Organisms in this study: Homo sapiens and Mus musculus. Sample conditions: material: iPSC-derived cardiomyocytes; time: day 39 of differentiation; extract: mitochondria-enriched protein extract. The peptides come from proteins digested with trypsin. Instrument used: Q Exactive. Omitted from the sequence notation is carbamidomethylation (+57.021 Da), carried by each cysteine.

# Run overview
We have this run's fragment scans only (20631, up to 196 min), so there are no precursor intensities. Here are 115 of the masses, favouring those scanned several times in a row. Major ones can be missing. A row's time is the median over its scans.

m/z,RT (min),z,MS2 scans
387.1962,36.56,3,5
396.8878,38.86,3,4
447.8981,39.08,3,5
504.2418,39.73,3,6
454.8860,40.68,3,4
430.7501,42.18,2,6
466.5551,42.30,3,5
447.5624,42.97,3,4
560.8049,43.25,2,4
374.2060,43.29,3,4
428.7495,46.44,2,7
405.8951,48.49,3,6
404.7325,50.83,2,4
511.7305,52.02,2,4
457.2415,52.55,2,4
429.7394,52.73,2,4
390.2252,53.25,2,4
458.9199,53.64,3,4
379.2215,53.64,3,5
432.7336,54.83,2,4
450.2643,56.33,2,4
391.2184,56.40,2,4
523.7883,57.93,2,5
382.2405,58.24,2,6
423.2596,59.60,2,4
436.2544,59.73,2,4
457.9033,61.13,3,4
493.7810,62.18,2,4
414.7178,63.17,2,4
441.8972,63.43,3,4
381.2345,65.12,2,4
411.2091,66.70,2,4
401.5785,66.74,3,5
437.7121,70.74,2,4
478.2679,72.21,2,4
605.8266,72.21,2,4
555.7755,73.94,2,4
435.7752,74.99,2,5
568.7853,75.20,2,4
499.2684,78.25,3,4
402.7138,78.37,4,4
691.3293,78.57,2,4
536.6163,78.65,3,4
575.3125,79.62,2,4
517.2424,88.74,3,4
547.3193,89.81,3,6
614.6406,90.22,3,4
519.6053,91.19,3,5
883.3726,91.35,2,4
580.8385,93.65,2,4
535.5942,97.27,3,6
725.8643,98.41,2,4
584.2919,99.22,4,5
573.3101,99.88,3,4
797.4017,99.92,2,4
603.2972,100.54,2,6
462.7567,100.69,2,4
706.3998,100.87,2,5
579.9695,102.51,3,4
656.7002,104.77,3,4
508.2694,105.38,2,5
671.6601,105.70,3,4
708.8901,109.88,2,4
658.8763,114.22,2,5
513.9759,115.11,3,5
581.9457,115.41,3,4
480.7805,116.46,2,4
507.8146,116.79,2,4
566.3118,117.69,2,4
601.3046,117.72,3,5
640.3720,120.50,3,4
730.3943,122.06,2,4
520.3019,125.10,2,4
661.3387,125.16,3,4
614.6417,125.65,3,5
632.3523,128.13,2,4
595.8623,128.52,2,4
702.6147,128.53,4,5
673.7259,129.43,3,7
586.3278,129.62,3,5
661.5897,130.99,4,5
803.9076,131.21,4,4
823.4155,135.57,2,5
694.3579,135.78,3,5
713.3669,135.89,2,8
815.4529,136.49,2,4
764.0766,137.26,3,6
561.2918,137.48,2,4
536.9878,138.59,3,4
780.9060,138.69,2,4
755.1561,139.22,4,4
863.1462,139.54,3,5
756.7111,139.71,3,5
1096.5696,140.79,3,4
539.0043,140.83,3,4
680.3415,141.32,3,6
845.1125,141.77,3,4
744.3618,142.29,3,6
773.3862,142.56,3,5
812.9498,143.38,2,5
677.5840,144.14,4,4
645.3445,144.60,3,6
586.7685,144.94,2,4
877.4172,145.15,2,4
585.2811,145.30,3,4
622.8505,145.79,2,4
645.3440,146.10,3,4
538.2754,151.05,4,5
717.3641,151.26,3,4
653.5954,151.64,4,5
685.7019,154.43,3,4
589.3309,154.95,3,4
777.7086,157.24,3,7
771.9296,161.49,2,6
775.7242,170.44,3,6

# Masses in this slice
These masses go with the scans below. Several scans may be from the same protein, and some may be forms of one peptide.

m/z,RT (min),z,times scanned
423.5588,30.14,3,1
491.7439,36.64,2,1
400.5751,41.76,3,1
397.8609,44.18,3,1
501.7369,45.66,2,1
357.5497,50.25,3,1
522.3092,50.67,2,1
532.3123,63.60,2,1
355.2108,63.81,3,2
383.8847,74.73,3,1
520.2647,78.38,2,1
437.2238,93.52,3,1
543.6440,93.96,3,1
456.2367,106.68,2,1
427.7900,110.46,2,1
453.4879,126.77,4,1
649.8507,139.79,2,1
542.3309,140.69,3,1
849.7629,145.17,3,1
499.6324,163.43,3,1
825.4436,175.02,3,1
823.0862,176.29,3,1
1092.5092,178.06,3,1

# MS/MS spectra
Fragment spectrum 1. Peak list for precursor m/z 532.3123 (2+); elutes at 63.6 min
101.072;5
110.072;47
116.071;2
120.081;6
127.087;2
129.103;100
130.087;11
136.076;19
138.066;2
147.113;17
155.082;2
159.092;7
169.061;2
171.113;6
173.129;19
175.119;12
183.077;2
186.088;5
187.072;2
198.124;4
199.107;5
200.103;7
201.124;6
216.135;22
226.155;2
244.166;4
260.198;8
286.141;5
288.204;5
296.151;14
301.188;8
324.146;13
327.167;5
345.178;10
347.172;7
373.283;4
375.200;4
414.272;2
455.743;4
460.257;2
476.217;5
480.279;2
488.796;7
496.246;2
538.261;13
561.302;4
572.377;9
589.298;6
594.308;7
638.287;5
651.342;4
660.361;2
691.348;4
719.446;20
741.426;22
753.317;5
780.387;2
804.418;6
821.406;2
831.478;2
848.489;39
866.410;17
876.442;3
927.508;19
Identified fragments: y1 (147.113) | y2 (260.198) | y3 (373.283) | y5 (572.377) | y6 (719.446) | y7 (848.489) | y8²⁺ (488.796) | b2 (216.135) | b3 (345.178) | b6 (691.348) | y1-H2O (129.103) | y1-NH3 (130.087) | y8-NH3²⁺ (480.279) | b2-H2O (198.124) | b2-NH3 (199.107) | b3-H2O (327.167) | int(FAQ) (347.172) | int(FAQI) (460.257) | int(EFAQ) (476.217) | immonium Q (101.072) | immonium F (120.081)
Proposed peptide: SKEFAQIIK (99%)
Source protein: Fumarate hydratase, mitochondrial (FH, P07954)
Further peaks fit a co-eluting peptide: HWGGNVLGPK (2+), giving y2 (244.166) | y3 (301.188) | b2 (324.146) | y4 (414.272) | y8 (741.426) | b8 (821.406) | y9 (927.508)

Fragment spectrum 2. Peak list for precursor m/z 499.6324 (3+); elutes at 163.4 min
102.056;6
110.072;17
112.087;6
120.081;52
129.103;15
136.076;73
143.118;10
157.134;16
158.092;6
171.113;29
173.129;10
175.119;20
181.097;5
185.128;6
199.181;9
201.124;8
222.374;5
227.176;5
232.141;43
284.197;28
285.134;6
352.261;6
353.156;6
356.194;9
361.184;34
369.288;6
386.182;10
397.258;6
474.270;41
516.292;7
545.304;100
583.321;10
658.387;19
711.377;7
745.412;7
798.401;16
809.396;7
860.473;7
Identified fragments: y1 (175.119) | y2 (232.141) | y3 (361.184) | y3²⁺ (181.097) | y4 (474.270) | y5 (545.304) | y6 (658.387) | y7 (745.412) | b2 (171.113) | b3 (284.197) | y1-NH3 (158.092) | a2 (143.118) | int(LA-CO) (157.134) | int(SL-CO) (173.129) | int(LA) (185.128) | int(LL-CO) (199.181) | int(SL) (201.124) | int(LL) (227.176) | int(GLAN) (356.194) | immonium E (102.056) | immonium R-NH3 (112.087)
Proposed peptide: LGLLGLANSLAIEGR (99%)
Source protein: Peroxisomal multifunctional enzyme type 2 (HSD17B4, P51659)

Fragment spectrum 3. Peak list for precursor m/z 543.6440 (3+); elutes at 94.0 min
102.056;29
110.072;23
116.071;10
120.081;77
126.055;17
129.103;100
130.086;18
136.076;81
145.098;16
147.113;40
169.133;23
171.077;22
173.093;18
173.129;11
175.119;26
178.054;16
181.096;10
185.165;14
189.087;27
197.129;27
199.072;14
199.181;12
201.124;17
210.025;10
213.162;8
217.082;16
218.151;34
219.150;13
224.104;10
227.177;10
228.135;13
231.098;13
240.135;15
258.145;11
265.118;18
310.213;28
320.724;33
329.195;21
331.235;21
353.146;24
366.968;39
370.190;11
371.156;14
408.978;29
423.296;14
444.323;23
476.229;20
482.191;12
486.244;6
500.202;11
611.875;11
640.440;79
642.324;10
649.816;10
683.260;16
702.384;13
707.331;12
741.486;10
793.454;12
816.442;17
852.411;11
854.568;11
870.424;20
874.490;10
Identified fragments: y1 (147.113) | y2 (218.151) | y3 (331.235) | y4 (444.323) | y6 (640.440) | y6²⁺ (320.724) | y7 (741.486) | y8 (854.568) | b2 (217.082) | y1-H2O (129.103) | y1-NH3 (130.086) | y2-NH3 (201.124) | y11-H2O²⁺ (611.875) | b2-H2O (199.072) | b4-H2O (371.156) | b5-H2O (500.202) | b8-H2O (870.424) | b9-H2O²⁺ (486.244) | a1 (102.056) | a2 (189.087) | int(PVL) (310.213) | int(PVLL) (423.296)
Proposed peptide: ESATEEKLTPVLLAK (99%)
Source protein: Dynactin subunit 2 (DCTN2, Q13561)

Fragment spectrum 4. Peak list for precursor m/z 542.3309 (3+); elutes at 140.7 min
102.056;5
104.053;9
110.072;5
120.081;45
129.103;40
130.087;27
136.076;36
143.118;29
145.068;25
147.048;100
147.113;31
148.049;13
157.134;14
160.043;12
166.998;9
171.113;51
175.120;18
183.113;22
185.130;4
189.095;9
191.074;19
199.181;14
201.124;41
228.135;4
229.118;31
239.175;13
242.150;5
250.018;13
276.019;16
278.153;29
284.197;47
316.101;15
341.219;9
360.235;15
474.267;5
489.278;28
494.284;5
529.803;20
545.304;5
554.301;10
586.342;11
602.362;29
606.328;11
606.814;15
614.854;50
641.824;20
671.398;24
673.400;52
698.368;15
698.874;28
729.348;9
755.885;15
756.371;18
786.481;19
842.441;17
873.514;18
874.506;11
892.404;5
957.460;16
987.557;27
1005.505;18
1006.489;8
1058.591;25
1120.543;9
Against scan 2, the neutral mass is about 128.10 Da heavier. The peaks in common include that scan's b2 and b3. Moved by the same mass: scan 2's y2 to 360.235 (y3 here), y3 to 489.278 (y4 here), y4 to 602.362 (y5 here), y5 to 673.400 (y6 here), y6 to 786.481 (y7 here).
Identified fragments: y1 (147.113) | y3 (360.235) | y4 (489.278) | y5 (602.362) | y6 (673.400) | y7 (786.481) | y8 (873.514) | y9 (987.557) | y9²⁺ (494.284) | y10 (1058.591) | y10²⁺ (529.803) | y11²⁺ (586.342) | y12²⁺ (614.854) | y13²⁺ (671.398) | b2 (171.113) | b3 (284.197) | y1-H2O (129.103) | y1-NH3 (130.087) | a2 (143.118) | int(GLA) (242.150) | int(GLLG) (341.219) | immonium E (102.056)
Proposed peptide: LGLLGLANSLAIEGRK (99%)
Source protein: Peroxisomal multifunctional enzyme type 2 (HSD17B4, P51659)

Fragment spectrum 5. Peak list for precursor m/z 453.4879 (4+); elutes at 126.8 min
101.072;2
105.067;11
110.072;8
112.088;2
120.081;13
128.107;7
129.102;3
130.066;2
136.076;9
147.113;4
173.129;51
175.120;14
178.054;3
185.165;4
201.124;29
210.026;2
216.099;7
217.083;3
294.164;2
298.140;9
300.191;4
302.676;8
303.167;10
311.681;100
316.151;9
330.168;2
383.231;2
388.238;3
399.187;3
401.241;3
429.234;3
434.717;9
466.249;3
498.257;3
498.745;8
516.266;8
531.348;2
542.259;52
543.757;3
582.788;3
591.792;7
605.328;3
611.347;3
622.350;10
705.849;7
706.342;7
Identified fragments: y1 (175.120) | y3 (388.238) | y5 (622.350) | y5²⁺ (311.681) | y7²⁺ (434.717) | y8²⁺ (498.745) | y9²⁺ (542.259) | y10²⁺ (591.792) | y12²⁺ (705.849) | b2 (201.124) | b3 (300.191) | b4 (401.241) | b5 (516.266) | y5-NH3 (605.328) | y5-NH3²⁺ (303.167) | y10-H2O²⁺ (582.788) | b4-H2O (383.231) | b5-H2O (498.257) | b6-H2O (611.347) | a2 (173.129) | int(SQ) (216.099) | int(TD) (217.083) | int(VTD-H2O) (298.140) | int(VTD) (316.151) | int(TDL) (330.168) | int(IVTD) (429.234) | immonium Q (101.072) | immonium H (110.072) | immonium R-NH3 (112.088)
Proposed peptide: SIVTDLVSQMDPHGRR (99%)
Source protein: Dynamin-like GTPase OPA1, mitochondrial (OPA1, O60313)

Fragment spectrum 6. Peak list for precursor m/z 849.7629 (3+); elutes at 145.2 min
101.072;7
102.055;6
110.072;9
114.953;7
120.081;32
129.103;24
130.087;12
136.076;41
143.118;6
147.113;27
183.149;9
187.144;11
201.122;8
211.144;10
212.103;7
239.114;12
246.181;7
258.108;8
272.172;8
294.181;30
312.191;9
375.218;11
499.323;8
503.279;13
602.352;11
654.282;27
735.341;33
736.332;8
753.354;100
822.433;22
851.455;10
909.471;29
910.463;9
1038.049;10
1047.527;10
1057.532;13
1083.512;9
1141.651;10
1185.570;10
Identified fragments: y1 (147.113) | y2 (246.181) | y3 (375.218) | y4 (503.279) | y5 (602.352) | y7 (822.433) | y8 (909.471) | y10 (1185.570) | b2 (239.114) | b6 (654.282) | b7 (753.354) | y1-H2O (129.103) | y1-NH3 (130.087) | b7-H2O (735.341) | b7-NH3 (736.332) | b10-NH3 (1047.527) | int(PL-CO) (183.149) | int(PL) (211.144) | int(QE) (258.108) | int(PLT-H2O) (294.181) | int(PLT) (312.191) | immonium Q (101.072) | immonium E (102.055) | immonium H (110.072) | immonium F (120.081) | immonium Y (136.076)
Proposed peptide: THTQDAVPLTLGQEFSGYVQQ[Deamidated]VK (80%) or THTQDAVPLTLGQEFSGYVQ[Deamidated]QVK (20%)
Too few site-determining ions to place the modification firmly.
Source protein: Fumarate hydratase, mitochondrial (FH, P07954)

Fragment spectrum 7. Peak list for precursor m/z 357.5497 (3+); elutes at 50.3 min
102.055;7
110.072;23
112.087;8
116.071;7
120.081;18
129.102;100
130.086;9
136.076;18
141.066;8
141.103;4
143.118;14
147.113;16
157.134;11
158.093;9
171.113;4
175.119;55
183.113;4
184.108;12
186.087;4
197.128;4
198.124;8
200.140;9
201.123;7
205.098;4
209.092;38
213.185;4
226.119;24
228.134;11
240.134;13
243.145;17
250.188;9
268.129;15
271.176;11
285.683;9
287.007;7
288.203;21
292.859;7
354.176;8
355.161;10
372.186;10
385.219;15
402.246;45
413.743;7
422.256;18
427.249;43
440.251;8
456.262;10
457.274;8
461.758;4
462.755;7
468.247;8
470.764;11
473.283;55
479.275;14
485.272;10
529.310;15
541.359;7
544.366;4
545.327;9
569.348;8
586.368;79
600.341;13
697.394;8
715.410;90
Identified fragments: y1 (175.119) | y2 (288.203) | y3 (402.246) | y4 (473.283) | y5 (586.368) | y6 (715.410) | y7²⁺ (422.256) | y8²⁺ (479.275) | b2 (228.134) | b4 (485.272) | y1-NH3 (158.093) | y2-NH3 (271.176) | y3-NH3 (385.219) | y4-NH3 (456.262) | y6-H2O (697.394) | y7-NH3²⁺ (413.743) | y8-NH3²⁺ (470.764) | b4-NH3 (468.247) | b8-NH3²⁺ (440.251) | a2 (200.140) | a4 (457.274) | int(AN) (186.087) | int(NK) (243.145) | int(NKE-H2O) (354.176) | int(NKE) (372.186) | immonium E (102.055) | immonium R-NH3 (112.087)
Proposed peptide: INKELANIR (99%)
Source protein: AP-2 complex subunit alpha-1 (AP2A1, O95782) (or a close relative)

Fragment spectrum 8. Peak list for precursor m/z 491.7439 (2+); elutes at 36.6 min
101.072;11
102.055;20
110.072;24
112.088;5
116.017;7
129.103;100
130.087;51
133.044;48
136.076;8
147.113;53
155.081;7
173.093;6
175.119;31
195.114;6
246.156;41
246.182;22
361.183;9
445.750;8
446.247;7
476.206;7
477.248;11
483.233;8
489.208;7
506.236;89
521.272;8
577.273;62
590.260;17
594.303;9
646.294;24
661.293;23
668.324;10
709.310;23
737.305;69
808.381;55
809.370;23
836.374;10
Identified fragments: y1 (147.113) | y2 (246.182) | y4 (477.248) | b4 (506.236) | b5 (577.273) | b6 (737.305) | b7 (836.374) | y1-H2O (129.103) | y1-NH3 (130.087) | b4-NH3 (489.208) | a6 (709.310) | a7 (808.381) | precursor-NH3²⁺ (483.233) | immonium R-NH3 (112.088) | immonium C(cam) (133.044)
Proposed peptide: RSFDACVK (98%)
Source protein: Solute carrier family 12 member 7 (SLC12A7, Q9Y666)

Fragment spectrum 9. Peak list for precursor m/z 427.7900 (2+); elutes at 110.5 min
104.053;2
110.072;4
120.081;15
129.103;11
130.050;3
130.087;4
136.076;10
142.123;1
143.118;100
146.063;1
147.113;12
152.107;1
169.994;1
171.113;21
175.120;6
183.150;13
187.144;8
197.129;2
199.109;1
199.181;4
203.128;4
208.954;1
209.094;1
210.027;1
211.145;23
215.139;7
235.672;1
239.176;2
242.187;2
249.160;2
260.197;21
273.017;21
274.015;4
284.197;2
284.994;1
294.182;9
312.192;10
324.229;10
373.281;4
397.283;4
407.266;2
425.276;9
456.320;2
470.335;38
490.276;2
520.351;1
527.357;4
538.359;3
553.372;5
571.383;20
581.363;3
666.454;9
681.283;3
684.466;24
Identified fragments: y1 (147.113) | y2 (260.197) | y3 (373.281) | y4 (470.335) | y4²⁺ (235.672) | y5 (571.383) | y6 (684.466) | b2 (171.113) | b3 (284.197) | y1-H2O (129.103) | y1-NH3 (130.087) | y2-H2O (242.187) | y5-H2O (553.372) | y6-H2O (666.454) | a2 (143.118) | int(PI-CO) (183.150) | int(LT-CO) (187.144) | int(LT-H2O) (197.129) | int(TP) (199.109) | int(PI) (211.145) | int(LT) (215.139) | int(LTP-H2O) (294.182) | int(LTP) (312.192) | int(PII) (324.229) | int(LLTP) (425.276)
Proposed peptide: GLLTPIIK (65%) or GLITPIIK (30%)
Leucine and isoleucine cannot be told apart here.
Source protein: Pyruvate dehydrogenase protein X component, mitochondrial (PDHX, O00330)

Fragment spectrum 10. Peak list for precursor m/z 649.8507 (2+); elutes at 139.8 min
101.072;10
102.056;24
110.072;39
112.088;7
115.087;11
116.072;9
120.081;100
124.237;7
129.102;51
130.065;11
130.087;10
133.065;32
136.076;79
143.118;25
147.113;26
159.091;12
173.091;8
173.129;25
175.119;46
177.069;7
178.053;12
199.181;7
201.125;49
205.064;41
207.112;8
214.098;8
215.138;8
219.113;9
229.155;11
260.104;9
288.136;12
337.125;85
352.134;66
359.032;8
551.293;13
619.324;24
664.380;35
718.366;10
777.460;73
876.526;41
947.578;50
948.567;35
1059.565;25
Identified fragments: y1 (175.119) | y4 (551.293) | y5 (664.380) | y6 (777.460) | y7 (876.526) | y8 (947.578) | b2 (205.064) | b3 (352.134) | b3-CH4SO (288.136) | a2 (177.069) | int(FA) (219.113) | immonium R-NH3 (112.088) | immonium F (120.081) | immonium Y (136.076)
Proposed peptide: M[Oxidation]GFAVLLVNYR (99%)
Source protein: Acylamino-acid-releasing enzyme (APEH, P13798)

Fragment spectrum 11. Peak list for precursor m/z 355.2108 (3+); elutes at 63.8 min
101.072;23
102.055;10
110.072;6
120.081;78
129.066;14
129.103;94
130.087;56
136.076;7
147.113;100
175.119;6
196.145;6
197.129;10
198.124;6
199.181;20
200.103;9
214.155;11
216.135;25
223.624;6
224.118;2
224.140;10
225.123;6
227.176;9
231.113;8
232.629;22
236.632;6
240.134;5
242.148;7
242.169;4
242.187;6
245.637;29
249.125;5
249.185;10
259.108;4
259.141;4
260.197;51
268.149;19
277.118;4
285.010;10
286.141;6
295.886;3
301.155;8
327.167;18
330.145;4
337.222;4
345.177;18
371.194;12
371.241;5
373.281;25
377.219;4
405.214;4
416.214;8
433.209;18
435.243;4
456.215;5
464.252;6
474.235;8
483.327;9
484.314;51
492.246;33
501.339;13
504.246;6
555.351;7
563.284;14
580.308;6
The same neutral mass as scan 1, at another charge and at about the same time. The peaks in common include scan 1's b2, b3, y1, y2 and y3.
Identified fragments: y1 (147.113) | y2 (260.197) | y3 (373.281) | y4 (501.339) | b2 (216.135) | b3 (345.177) | b4 (492.246) | b5 (563.284) | y1-H2O (129.103) | y1-NH3 (130.087) | y2-H2O (242.187) | y4-H2O (483.327) | y4-NH3 (484.314) | y5-NH3 (555.351) | b2-H2O (198.124) | b3-H2O (327.167) | b4-H2O (474.235) | a4 (464.252) | int(II-CO) (199.181) | int(AQ) (200.103) | int(QI-CO) (214.155) | int(II) (227.176) | int(QI) (242.148) | int(EF-CO) (249.125) | int(EF-H2O) (259.108) | int(EF) (277.118) | int(KEF) (405.214) | immonium Q (101.072) | immonium E (102.055) | immonium F (120.081)
Proposed peptide: SKEFAQIIK (99%)
Source protein: Fumarate hydratase, mitochondrial (FH, P07954)

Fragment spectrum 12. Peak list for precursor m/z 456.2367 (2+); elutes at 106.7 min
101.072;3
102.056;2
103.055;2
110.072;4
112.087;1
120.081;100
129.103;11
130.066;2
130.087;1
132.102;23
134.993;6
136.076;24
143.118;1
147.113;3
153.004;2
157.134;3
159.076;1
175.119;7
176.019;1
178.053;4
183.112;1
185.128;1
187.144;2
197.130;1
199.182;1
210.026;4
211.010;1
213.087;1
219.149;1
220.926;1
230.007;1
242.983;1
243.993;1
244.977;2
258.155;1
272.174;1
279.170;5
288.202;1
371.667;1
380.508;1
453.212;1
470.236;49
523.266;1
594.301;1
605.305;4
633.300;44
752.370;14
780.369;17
Identified fragments: y1 (132.102) | y2 (279.170) | b2 (258.155) | b4 (470.236) | b5 (633.300) | b6 (780.369) | b4-NH3 (453.212) | a5 (605.305) | a6 (752.370) | int(PD) (213.087) | immonium R-NH3 (112.087) | immonium F (120.081) | immonium Y (136.076)
Proposed peptide: RTPDYFL (95%)
Source protein: Serine/threonine-protein phosphatase 2A catalytic subunit alpha isoform (PPP2CA, P67775) (or a close relative)

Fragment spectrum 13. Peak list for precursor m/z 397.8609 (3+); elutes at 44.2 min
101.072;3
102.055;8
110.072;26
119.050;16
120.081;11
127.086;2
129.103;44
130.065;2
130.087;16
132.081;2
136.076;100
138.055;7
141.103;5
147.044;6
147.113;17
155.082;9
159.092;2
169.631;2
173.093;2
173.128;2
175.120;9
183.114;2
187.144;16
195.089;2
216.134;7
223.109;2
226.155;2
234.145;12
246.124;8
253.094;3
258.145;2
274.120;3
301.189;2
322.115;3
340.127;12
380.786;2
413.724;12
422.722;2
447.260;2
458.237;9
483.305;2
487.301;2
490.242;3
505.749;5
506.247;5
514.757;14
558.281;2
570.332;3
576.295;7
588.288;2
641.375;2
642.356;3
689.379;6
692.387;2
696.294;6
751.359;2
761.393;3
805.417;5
Identified fragments: y1 (147.113) | y2 (234.145) | y4 (447.260) | y5 (576.295) | y6 (689.379) | y7²⁺ (413.724) | y9²⁺ (514.757) | y1-H2O (129.103) | y1-NH3 (130.087) | y2-H2O (216.134) | y5-H2O (558.281) | y9-H2O²⁺ (505.749) | y9-NH3²⁺ (506.247) | a2 (223.109) | int(DH) (253.094) | int(SDH-H2O) (322.115) | int(SDH) (340.127) | immonium E (102.055) | immonium H (110.072) | immonium Y (136.076)
Proposed peptide: YSDHLENVSK (99%)
Source protein: Tripartite motif-containing protein 55 (TRIM55, Q9BYV6)

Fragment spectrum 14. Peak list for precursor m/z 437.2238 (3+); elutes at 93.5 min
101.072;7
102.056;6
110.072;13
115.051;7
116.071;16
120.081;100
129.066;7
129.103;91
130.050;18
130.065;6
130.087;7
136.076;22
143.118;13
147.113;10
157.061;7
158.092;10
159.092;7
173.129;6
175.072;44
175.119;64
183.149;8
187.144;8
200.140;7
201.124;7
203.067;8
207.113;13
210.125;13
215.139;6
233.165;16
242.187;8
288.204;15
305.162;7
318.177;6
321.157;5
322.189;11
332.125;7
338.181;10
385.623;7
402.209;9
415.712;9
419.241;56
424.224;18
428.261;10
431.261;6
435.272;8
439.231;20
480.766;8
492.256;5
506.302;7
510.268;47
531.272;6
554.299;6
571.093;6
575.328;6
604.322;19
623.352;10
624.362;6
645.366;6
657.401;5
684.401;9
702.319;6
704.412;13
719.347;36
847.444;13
Identified fragments: y1 (175.119) | y2 (322.189) | y3 (419.241) | y3²⁺ (210.125) | y5 (604.322) | y6 (719.347) | y7 (847.444) | y7²⁺ (424.224) | y8²⁺ (480.766) | y9²⁺ (554.299) | b2 (203.067) | y1-NH3 (158.092) | y2-NH3 (305.162) | y3-NH3 (402.209) | y6-NH3 (702.319) | y7-NH3²⁺ (415.712) | b3-H2O (332.125) | a2 (175.072) | int(LK) (242.187) | immonium Q (101.072) | immonium F (120.081)
Proposed peptide: DSFLKDGQPFR (99%)
Source protein: Beta-galactosidase (GLB1, P16278)

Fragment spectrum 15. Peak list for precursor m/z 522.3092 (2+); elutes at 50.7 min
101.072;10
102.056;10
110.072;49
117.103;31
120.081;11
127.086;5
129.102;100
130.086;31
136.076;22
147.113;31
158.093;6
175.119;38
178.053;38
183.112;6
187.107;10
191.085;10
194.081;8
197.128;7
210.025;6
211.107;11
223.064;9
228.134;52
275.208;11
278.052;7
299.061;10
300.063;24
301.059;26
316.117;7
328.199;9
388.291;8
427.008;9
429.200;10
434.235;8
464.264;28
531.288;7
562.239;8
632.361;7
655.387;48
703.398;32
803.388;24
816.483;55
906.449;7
Identified fragments: y1 (147.113) | y2 (275.208) | y3 (388.291) | y5 (632.361) | y6 (703.398) | y7 (816.483) | b2 (228.134) | y1-H2O (129.102) | y1-NH3 (130.086) | y8-NH3²⁺ (464.264) | b2-NH3 (211.107) | int(LAED) (429.200) | immonium Q (101.072) | immonium E (102.056)
Proposed peptide: VQLAEDLKK (99%)
Source protein: Dynamin-like GTPase OPA1, mitochondrial (OPA1, O60313)

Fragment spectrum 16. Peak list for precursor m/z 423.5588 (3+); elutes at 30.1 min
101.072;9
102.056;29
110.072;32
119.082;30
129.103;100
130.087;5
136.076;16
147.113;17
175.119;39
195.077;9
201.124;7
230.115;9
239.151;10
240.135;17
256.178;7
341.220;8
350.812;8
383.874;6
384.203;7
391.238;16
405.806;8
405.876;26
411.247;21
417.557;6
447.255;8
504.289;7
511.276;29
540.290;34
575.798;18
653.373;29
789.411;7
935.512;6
Identified fragments: y1 (175.119) | y3 (411.247) | y4 (540.290) | y5 (653.373) | y6²⁺ (391.238) | b2 (230.115) | y2-H2O (256.178) | y8-H2O²⁺ (511.276) | y9-NH3²⁺ (575.798) | precursor-H2O³⁺ (417.557) | immonium Q (101.072) | immonium E (102.056) | immonium H (110.072)
Proposed peptide: TQEEKLEHVR (99%)
Source protein: Tripartite motif-containing protein 55 (TRIM55, Q9BYV6)

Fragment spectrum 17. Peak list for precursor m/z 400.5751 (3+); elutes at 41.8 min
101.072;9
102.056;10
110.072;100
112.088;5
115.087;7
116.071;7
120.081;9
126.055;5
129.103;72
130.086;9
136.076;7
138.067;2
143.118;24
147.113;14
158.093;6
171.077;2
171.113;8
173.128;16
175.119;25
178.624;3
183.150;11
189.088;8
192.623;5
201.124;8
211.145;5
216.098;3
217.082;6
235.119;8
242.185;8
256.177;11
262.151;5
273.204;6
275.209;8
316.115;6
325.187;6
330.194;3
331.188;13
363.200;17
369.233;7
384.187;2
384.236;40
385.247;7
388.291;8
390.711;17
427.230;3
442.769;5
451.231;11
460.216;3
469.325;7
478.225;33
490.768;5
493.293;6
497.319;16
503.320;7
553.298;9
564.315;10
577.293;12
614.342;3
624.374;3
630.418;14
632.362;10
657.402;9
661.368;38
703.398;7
Compared with scan 15, this peptide measures about 156.10 Da heavier. Shared peaks include scan 15's y1, y2, y3, y5 and y6. Shifted by that mass: that scan's b2 to 384.236 (b3 here).
Identified fragments: y1 (147.113) | y2 (275.209) | y3 (388.291) | y4 (503.320) | y5 (632.362) | y6 (703.398) | b2 (256.177) | b3 (384.236) | b3²⁺ (192.623) | b4 (497.319) | y1-H2O (129.103) | y1-NH3 (130.086) | b2-NH3²⁺ (120.081) | a4 (469.325) | immonium Q (101.072) | immonium E (102.056) | immonium R-NH3 (112.088)
Proposed peptide: RVQLAEDLKK (99%)
Source protein: Dynamin-like GTPase OPA1, mitochondrial (OPA1, O60313)
Further peaks fit a co-eluting peptide: VKVEPAVDTSR (3+), giving y1 (175.119) | y2 (262.151) | y3 (363.200) | y4 (478.225) | y5 (577.293) | b6 (624.374)

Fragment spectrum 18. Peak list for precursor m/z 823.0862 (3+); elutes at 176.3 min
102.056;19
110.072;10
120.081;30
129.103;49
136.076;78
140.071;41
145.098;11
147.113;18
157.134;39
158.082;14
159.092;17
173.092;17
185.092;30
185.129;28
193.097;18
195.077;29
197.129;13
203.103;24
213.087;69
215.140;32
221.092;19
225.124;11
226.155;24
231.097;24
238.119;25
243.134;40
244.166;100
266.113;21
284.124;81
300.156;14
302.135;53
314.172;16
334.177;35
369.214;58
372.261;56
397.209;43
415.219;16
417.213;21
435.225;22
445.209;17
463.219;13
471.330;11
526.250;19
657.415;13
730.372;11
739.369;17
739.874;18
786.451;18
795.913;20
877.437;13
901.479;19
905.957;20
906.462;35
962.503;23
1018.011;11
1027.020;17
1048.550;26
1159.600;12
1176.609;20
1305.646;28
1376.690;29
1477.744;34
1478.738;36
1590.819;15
Identified fragments: y1 (147.113) | y2 (244.166) | y3 (372.261) | y4 (471.330) | y5 (657.415) | y6 (786.451) | y7 (901.479) | y8 (1048.550) | y9 (1176.609) | y10 (1305.646) | y11 (1376.690) | y12 (1477.744) | y12²⁺ (739.369) | y13 (1590.819) | y13²⁺ (795.913) | y15²⁺ (905.957) | y16²⁺ (962.503) | y17²⁺ (1027.020) | b2 (231.097) | b3 (302.135) | b4 (415.219) | b8 (877.437) | y1-H2O (129.103) | y2-H2O (226.155) | y12-H2O²⁺ (730.372) | y17-H2O²⁺ (1018.011) | b2-H2O (213.087) | b3-H2O (284.124) | b4-H2O (397.209) | b5-H2O (526.250) | a1 (102.056) | a2 (203.103) | int(TA-CO) (145.098) | int(AI-CO) (157.134) | int(TA) (173.092) | int(AI) (185.129) | int(GY-CO) (193.097) | int(LT-H2O) (197.129) | int(LT) (215.140) | int(GY) (221.092) | int(IE-H2O) (225.124) | int(IE) (243.134) | int(ELG) (300.156) | int(AIE) (314.172) | int(LGY) (334.177) | int(GYLT) (435.225) | int(ELGY) (463.219) | immonium F (120.081) | immonium Y (136.076) | immonium W (159.092) | y12²⁺ iso1 (739.874) | y15²⁺ iso1 (906.462) | y12 iso1 (1478.738)
Proposed peptide: ETAIELGYLTAEQFDEWVKPK (99%)
Source protein: Fumarate hydratase, mitochondrial (FH, P07954)

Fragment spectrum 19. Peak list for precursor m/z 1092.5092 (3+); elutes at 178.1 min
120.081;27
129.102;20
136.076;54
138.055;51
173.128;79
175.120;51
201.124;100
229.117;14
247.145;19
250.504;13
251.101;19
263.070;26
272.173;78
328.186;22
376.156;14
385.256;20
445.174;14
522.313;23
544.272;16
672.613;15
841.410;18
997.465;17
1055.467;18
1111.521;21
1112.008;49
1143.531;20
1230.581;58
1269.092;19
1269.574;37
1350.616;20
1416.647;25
Identified fragments: y1 (175.120) | y2 (272.173) | y3 (385.256) | y4 (522.313) | y10 (1230.581) | y12 (1416.647) | y17²⁺ (997.465) | y19²⁺ (1111.521) | y22²⁺ (1269.092) | y23²⁺ (1350.616) | b2 (201.124) | a2 (173.128) | int(ID) (229.117) | int(YS) (251.101) | int(DM[Oxidation]) (263.070) | int(VLD) (328.186) | int(IDM[Oxidation]) (376.156) | immonium Y (136.076)
Proposed peptide: SLIDM[Oxidation]YSEVLDVLSDYDASYNTQDHLPR (90%)
Source protein: Dynamin-like GTPase OPA1, mitochondrial (OPA1, O60313)

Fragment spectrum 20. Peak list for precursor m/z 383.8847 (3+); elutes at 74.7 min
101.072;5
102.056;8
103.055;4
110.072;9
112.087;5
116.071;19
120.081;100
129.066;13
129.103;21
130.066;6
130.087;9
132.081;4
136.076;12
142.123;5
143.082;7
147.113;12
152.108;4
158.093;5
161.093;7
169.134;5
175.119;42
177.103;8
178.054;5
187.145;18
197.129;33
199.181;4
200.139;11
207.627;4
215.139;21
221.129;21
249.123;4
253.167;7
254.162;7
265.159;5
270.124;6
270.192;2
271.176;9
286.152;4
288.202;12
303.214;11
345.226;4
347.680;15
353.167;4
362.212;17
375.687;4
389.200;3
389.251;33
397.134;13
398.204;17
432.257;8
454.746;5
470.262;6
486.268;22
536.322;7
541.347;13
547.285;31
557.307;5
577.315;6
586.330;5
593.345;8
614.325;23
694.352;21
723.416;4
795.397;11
Identified fragments: y1 (175.119) | y2 (288.202) | y3 (389.251) | y4 (536.322) | y5 (593.345) | b2 (270.192) | b4 (486.268) | b5 (557.307) | b6 (614.325) | y1-NH3 (158.093) | y2-NH3 (271.176) | b2-NH3 (253.167) | a6 (586.330) | immonium R-NH3 (112.087) | immonium F (120.081)
Proposed peptide: IRTDAGFTLR (99%)
Source protein: Vinculin (VCL, P18206)

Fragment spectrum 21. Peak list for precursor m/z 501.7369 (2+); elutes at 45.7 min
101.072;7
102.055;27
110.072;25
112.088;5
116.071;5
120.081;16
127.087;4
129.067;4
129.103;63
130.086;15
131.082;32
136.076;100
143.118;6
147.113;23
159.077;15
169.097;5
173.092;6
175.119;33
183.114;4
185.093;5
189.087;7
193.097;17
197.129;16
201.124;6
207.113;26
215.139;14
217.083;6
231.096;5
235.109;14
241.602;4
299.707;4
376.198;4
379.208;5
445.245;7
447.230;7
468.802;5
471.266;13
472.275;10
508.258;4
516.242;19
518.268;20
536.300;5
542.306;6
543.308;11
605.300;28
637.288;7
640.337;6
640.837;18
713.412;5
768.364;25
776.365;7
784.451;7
Identified fragments: y1 (175.119) | y4 (376.198) | y5 (447.230) | y6 (518.268) | y7 (605.300) | y8 (768.364) | b2 (235.109) | a2 (207.113) | immonium R-NH3 (112.088) | immonium Y (136.076)
Proposed peptide: YAYSAASGGR (99%)
Source protein: Integrin alpha-2 (ITGA2, P17301)

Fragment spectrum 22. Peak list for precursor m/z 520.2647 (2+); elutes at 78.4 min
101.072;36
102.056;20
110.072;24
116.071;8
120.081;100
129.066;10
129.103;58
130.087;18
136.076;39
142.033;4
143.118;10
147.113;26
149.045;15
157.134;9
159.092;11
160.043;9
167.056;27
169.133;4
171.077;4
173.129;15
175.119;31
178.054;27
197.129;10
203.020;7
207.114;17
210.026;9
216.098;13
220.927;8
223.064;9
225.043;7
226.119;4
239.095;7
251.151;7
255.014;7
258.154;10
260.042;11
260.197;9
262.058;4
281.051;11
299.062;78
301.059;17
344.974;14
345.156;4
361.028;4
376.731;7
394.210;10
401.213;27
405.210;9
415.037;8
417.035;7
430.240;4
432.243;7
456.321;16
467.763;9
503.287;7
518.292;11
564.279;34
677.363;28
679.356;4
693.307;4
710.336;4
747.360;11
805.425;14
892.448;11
Identified fragments: y1 (175.119) | y3 (401.213) | y4 (564.279) | y5 (677.363) | y6 (805.425) | y7 (892.448) | y6-H2O²⁺ (394.210) | b3-H2O (345.156) | a2 (207.114) | immonium Q (101.072) | immonium E (102.056) | immonium F (120.081) | immonium Y (136.076)
Proposed peptide: FSQLYPER (99%)
Source protein: Lanosterol synthase (LSS, P48449)

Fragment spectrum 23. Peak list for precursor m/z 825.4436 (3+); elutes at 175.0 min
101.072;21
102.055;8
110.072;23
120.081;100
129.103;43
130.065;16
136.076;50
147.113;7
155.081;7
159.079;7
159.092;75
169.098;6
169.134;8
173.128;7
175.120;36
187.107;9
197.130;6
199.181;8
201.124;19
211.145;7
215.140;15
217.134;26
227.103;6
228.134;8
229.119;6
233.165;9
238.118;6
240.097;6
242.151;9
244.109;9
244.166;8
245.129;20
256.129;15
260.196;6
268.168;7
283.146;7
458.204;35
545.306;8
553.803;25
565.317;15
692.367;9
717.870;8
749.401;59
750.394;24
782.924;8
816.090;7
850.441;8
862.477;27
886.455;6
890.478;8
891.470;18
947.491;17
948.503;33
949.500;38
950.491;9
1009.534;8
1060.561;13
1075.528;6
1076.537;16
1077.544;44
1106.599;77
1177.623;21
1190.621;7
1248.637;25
Identified fragments: y1 (175.120) | y4 (545.306) | y5 (692.367) | y6 (749.401) | y7 (862.477) | y8 (1009.534) | y9 (1106.599) | y9²⁺ (553.803) | y10 (1177.623) | b9 (886.455) | b2-H2O (155.081) | b3-H2O (256.129) | int(GVA) (228.134) | int(VAP) (268.168) | immonium Q (101.072) | immonium E (102.055) | immonium F (120.081)
Proposed peptide: ATTPVIM[Oxidation]VGPGTGVAPFIGFIQER (90%)
Source protein: NADPH--cytochrome P450 reductase (POR, P16435)
Further peaks fit a co-eluting peptide: DVWGIEGPIDAAFTR (2+), giving b4 (458.204) | y8 (890.478) | y9 (947.491) | y10 (1076.537)

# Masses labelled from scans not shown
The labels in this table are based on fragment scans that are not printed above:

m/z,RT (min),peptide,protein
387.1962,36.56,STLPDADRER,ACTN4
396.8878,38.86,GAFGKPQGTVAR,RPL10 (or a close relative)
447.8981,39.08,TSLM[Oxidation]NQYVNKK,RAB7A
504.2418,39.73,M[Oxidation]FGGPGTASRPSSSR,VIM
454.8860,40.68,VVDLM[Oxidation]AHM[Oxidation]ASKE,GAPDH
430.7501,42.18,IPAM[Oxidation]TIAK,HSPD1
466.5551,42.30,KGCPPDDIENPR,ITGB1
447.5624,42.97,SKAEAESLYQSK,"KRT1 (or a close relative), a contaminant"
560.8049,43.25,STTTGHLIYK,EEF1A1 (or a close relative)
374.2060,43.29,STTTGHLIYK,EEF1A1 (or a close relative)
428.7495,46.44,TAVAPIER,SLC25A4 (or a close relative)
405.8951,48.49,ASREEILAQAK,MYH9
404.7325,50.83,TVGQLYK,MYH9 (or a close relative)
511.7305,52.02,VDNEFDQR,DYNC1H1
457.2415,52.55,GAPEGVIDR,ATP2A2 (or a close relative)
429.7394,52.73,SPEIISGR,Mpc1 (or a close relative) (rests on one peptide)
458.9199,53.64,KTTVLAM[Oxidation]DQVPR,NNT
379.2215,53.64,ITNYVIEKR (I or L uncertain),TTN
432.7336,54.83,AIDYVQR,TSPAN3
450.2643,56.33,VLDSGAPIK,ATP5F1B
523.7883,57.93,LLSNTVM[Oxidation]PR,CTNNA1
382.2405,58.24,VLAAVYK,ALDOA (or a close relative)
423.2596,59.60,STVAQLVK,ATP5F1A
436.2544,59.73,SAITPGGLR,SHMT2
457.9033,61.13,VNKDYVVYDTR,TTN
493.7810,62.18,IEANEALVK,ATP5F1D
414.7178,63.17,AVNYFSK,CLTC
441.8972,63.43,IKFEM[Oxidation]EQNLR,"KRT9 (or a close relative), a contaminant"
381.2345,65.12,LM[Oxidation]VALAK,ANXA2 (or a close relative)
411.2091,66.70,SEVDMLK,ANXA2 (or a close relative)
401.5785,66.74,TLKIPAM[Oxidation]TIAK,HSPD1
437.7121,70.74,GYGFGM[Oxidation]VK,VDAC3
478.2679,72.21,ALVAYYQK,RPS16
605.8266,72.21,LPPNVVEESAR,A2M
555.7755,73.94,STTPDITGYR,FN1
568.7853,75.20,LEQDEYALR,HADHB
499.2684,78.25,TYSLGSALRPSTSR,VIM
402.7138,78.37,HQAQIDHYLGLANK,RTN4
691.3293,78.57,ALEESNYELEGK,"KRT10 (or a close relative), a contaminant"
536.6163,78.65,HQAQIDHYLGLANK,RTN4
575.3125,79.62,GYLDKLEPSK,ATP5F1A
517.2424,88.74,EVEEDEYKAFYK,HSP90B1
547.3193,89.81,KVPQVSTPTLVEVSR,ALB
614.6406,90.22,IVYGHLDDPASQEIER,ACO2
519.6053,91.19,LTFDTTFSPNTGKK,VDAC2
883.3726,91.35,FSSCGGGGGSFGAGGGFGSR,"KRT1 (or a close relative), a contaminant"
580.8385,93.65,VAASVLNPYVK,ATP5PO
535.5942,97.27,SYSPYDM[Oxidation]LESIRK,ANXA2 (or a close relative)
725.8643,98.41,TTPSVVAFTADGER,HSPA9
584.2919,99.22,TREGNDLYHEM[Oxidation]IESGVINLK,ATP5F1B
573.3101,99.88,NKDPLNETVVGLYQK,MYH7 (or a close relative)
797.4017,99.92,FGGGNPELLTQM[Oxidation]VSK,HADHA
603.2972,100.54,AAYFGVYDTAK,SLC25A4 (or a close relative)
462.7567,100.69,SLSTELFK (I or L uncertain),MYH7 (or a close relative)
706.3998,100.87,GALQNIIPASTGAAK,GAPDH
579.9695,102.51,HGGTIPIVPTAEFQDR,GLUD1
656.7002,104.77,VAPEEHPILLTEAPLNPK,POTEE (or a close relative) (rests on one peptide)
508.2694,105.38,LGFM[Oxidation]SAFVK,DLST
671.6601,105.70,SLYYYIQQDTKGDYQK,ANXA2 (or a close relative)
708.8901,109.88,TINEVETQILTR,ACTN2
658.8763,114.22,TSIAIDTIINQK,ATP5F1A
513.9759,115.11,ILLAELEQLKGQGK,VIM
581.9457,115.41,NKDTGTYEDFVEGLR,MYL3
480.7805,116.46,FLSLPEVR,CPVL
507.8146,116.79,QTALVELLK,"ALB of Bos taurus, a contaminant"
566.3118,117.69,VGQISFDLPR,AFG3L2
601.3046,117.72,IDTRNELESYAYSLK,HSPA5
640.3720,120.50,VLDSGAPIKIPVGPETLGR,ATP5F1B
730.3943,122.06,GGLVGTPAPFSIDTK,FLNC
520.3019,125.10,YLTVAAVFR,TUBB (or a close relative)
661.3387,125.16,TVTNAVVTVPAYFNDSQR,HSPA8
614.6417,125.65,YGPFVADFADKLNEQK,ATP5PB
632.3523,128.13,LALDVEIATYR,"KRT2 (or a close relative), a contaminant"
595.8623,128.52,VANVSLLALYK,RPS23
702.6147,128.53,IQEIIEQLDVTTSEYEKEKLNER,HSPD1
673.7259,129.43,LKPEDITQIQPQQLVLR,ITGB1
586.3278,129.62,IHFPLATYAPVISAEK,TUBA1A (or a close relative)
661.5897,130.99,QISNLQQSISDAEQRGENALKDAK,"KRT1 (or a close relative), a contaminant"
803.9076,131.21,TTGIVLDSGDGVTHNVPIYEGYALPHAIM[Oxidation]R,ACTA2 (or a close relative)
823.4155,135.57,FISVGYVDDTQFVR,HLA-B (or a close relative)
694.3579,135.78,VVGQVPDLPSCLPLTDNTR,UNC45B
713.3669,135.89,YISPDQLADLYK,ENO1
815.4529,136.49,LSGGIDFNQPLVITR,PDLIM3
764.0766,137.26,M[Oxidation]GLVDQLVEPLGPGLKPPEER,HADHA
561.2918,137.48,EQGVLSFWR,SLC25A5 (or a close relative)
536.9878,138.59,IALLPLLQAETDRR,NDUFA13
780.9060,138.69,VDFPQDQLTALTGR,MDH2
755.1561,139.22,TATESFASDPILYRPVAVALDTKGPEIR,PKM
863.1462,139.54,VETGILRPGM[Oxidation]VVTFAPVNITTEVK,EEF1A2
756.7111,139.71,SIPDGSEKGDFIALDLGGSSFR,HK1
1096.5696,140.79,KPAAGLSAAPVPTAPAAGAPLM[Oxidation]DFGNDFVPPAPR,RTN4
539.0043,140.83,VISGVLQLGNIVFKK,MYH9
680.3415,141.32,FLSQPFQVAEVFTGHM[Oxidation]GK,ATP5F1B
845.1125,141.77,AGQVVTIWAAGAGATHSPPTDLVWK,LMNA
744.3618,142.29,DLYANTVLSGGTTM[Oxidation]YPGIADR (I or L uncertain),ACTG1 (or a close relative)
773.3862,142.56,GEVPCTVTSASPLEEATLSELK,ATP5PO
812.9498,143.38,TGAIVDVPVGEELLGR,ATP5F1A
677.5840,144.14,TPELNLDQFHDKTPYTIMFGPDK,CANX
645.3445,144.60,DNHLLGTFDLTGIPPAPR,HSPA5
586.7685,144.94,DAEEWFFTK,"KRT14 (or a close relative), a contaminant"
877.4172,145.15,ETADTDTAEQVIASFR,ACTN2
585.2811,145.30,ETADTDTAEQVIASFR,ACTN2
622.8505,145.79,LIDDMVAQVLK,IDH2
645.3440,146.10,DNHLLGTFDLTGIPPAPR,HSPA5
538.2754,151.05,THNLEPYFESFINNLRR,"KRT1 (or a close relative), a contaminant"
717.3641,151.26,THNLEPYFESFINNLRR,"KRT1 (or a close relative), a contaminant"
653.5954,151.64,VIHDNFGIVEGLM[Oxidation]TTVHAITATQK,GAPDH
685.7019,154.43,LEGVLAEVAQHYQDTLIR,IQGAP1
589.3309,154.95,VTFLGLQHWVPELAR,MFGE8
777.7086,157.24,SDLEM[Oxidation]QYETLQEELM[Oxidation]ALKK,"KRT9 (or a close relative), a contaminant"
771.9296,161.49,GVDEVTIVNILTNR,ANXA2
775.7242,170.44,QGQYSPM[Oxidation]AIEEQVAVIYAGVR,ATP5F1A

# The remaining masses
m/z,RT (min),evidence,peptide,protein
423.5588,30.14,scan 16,TQEEKLEHVR,TRIM55
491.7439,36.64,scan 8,RSFDACVK,SLC12A7
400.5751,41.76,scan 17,RVQLAEDLKK,OPA1
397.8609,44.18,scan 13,YSDHLENVSK,TRIM55
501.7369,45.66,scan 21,YAYSAASGGR,ITGA2
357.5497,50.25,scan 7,INKELANIR,AP2A1 (or a close relative)
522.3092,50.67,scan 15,VQLAEDLKK,OPA1
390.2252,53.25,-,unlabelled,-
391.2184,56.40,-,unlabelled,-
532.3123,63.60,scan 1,SKEFAQIIK,FH
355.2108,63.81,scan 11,SKEFAQIIK,FH
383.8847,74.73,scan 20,IRTDAGFTLR,VCL
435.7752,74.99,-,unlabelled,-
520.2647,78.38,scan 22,FSQLYPER,LSS
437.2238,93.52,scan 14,DSFLKDGQPFR,GLB1
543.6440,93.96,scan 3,ESATEEKLTPVLLAK,DCTN2
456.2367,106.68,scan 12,RTPDYFL,PPP2CA (or a close relative)
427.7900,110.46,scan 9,GLLTPIIK (I or L uncertain),PDHX
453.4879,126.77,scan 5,SIVTDLVSQMDPHGRR,OPA1
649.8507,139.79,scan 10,M[Oxidation]GFAVLLVNYR,APEH
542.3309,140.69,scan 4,LGLLGLANSLAIEGRK,HSD17B4
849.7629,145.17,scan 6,THTQDAVPLTLGQEFSGYVQQ[Deamidated]VK (site uncertain),FH
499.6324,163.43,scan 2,LGLLGLANSLAIEGR,HSD17B4
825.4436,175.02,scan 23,ATTPVIM[Oxidation]VGPGTGVAPFIGFIQER,POR
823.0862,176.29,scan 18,ETAIELGYLTAEQFDEWVKPK,FH
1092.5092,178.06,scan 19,SLIDM[Oxidation]YSEVLDVLSDYDASYNTQDHLPR,OPA1

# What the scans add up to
- Scans 1, 6, 11 and 18: 3 peptides of Fumarate hydratase, mitochondrial (FH, P07954). These scans cover residues 222-230, 234-256 and 484-504 of its 510 residues.
- Scans 2 and 4: 2 peptides of Peroxisomal multifunctional enzyme type 2 (HSD17B4, P51659). These scans cover residues 169-184 of its 736 residues.
- Scans 5, 15, 17 and 19: 4 peptides of Dynamin-like GTPase OPA1, mitochondrial (OPA1, O60313). These scans cover residues 263-290, 446-461 and 932-941 of its 960 residues.
- Scans 13 and 16: 2 peptides of Tripartite motif-containing protein 55 (TRIM55, Q9BYV6). These scans cover residues 236-245 and 251-260 of its 548 residues.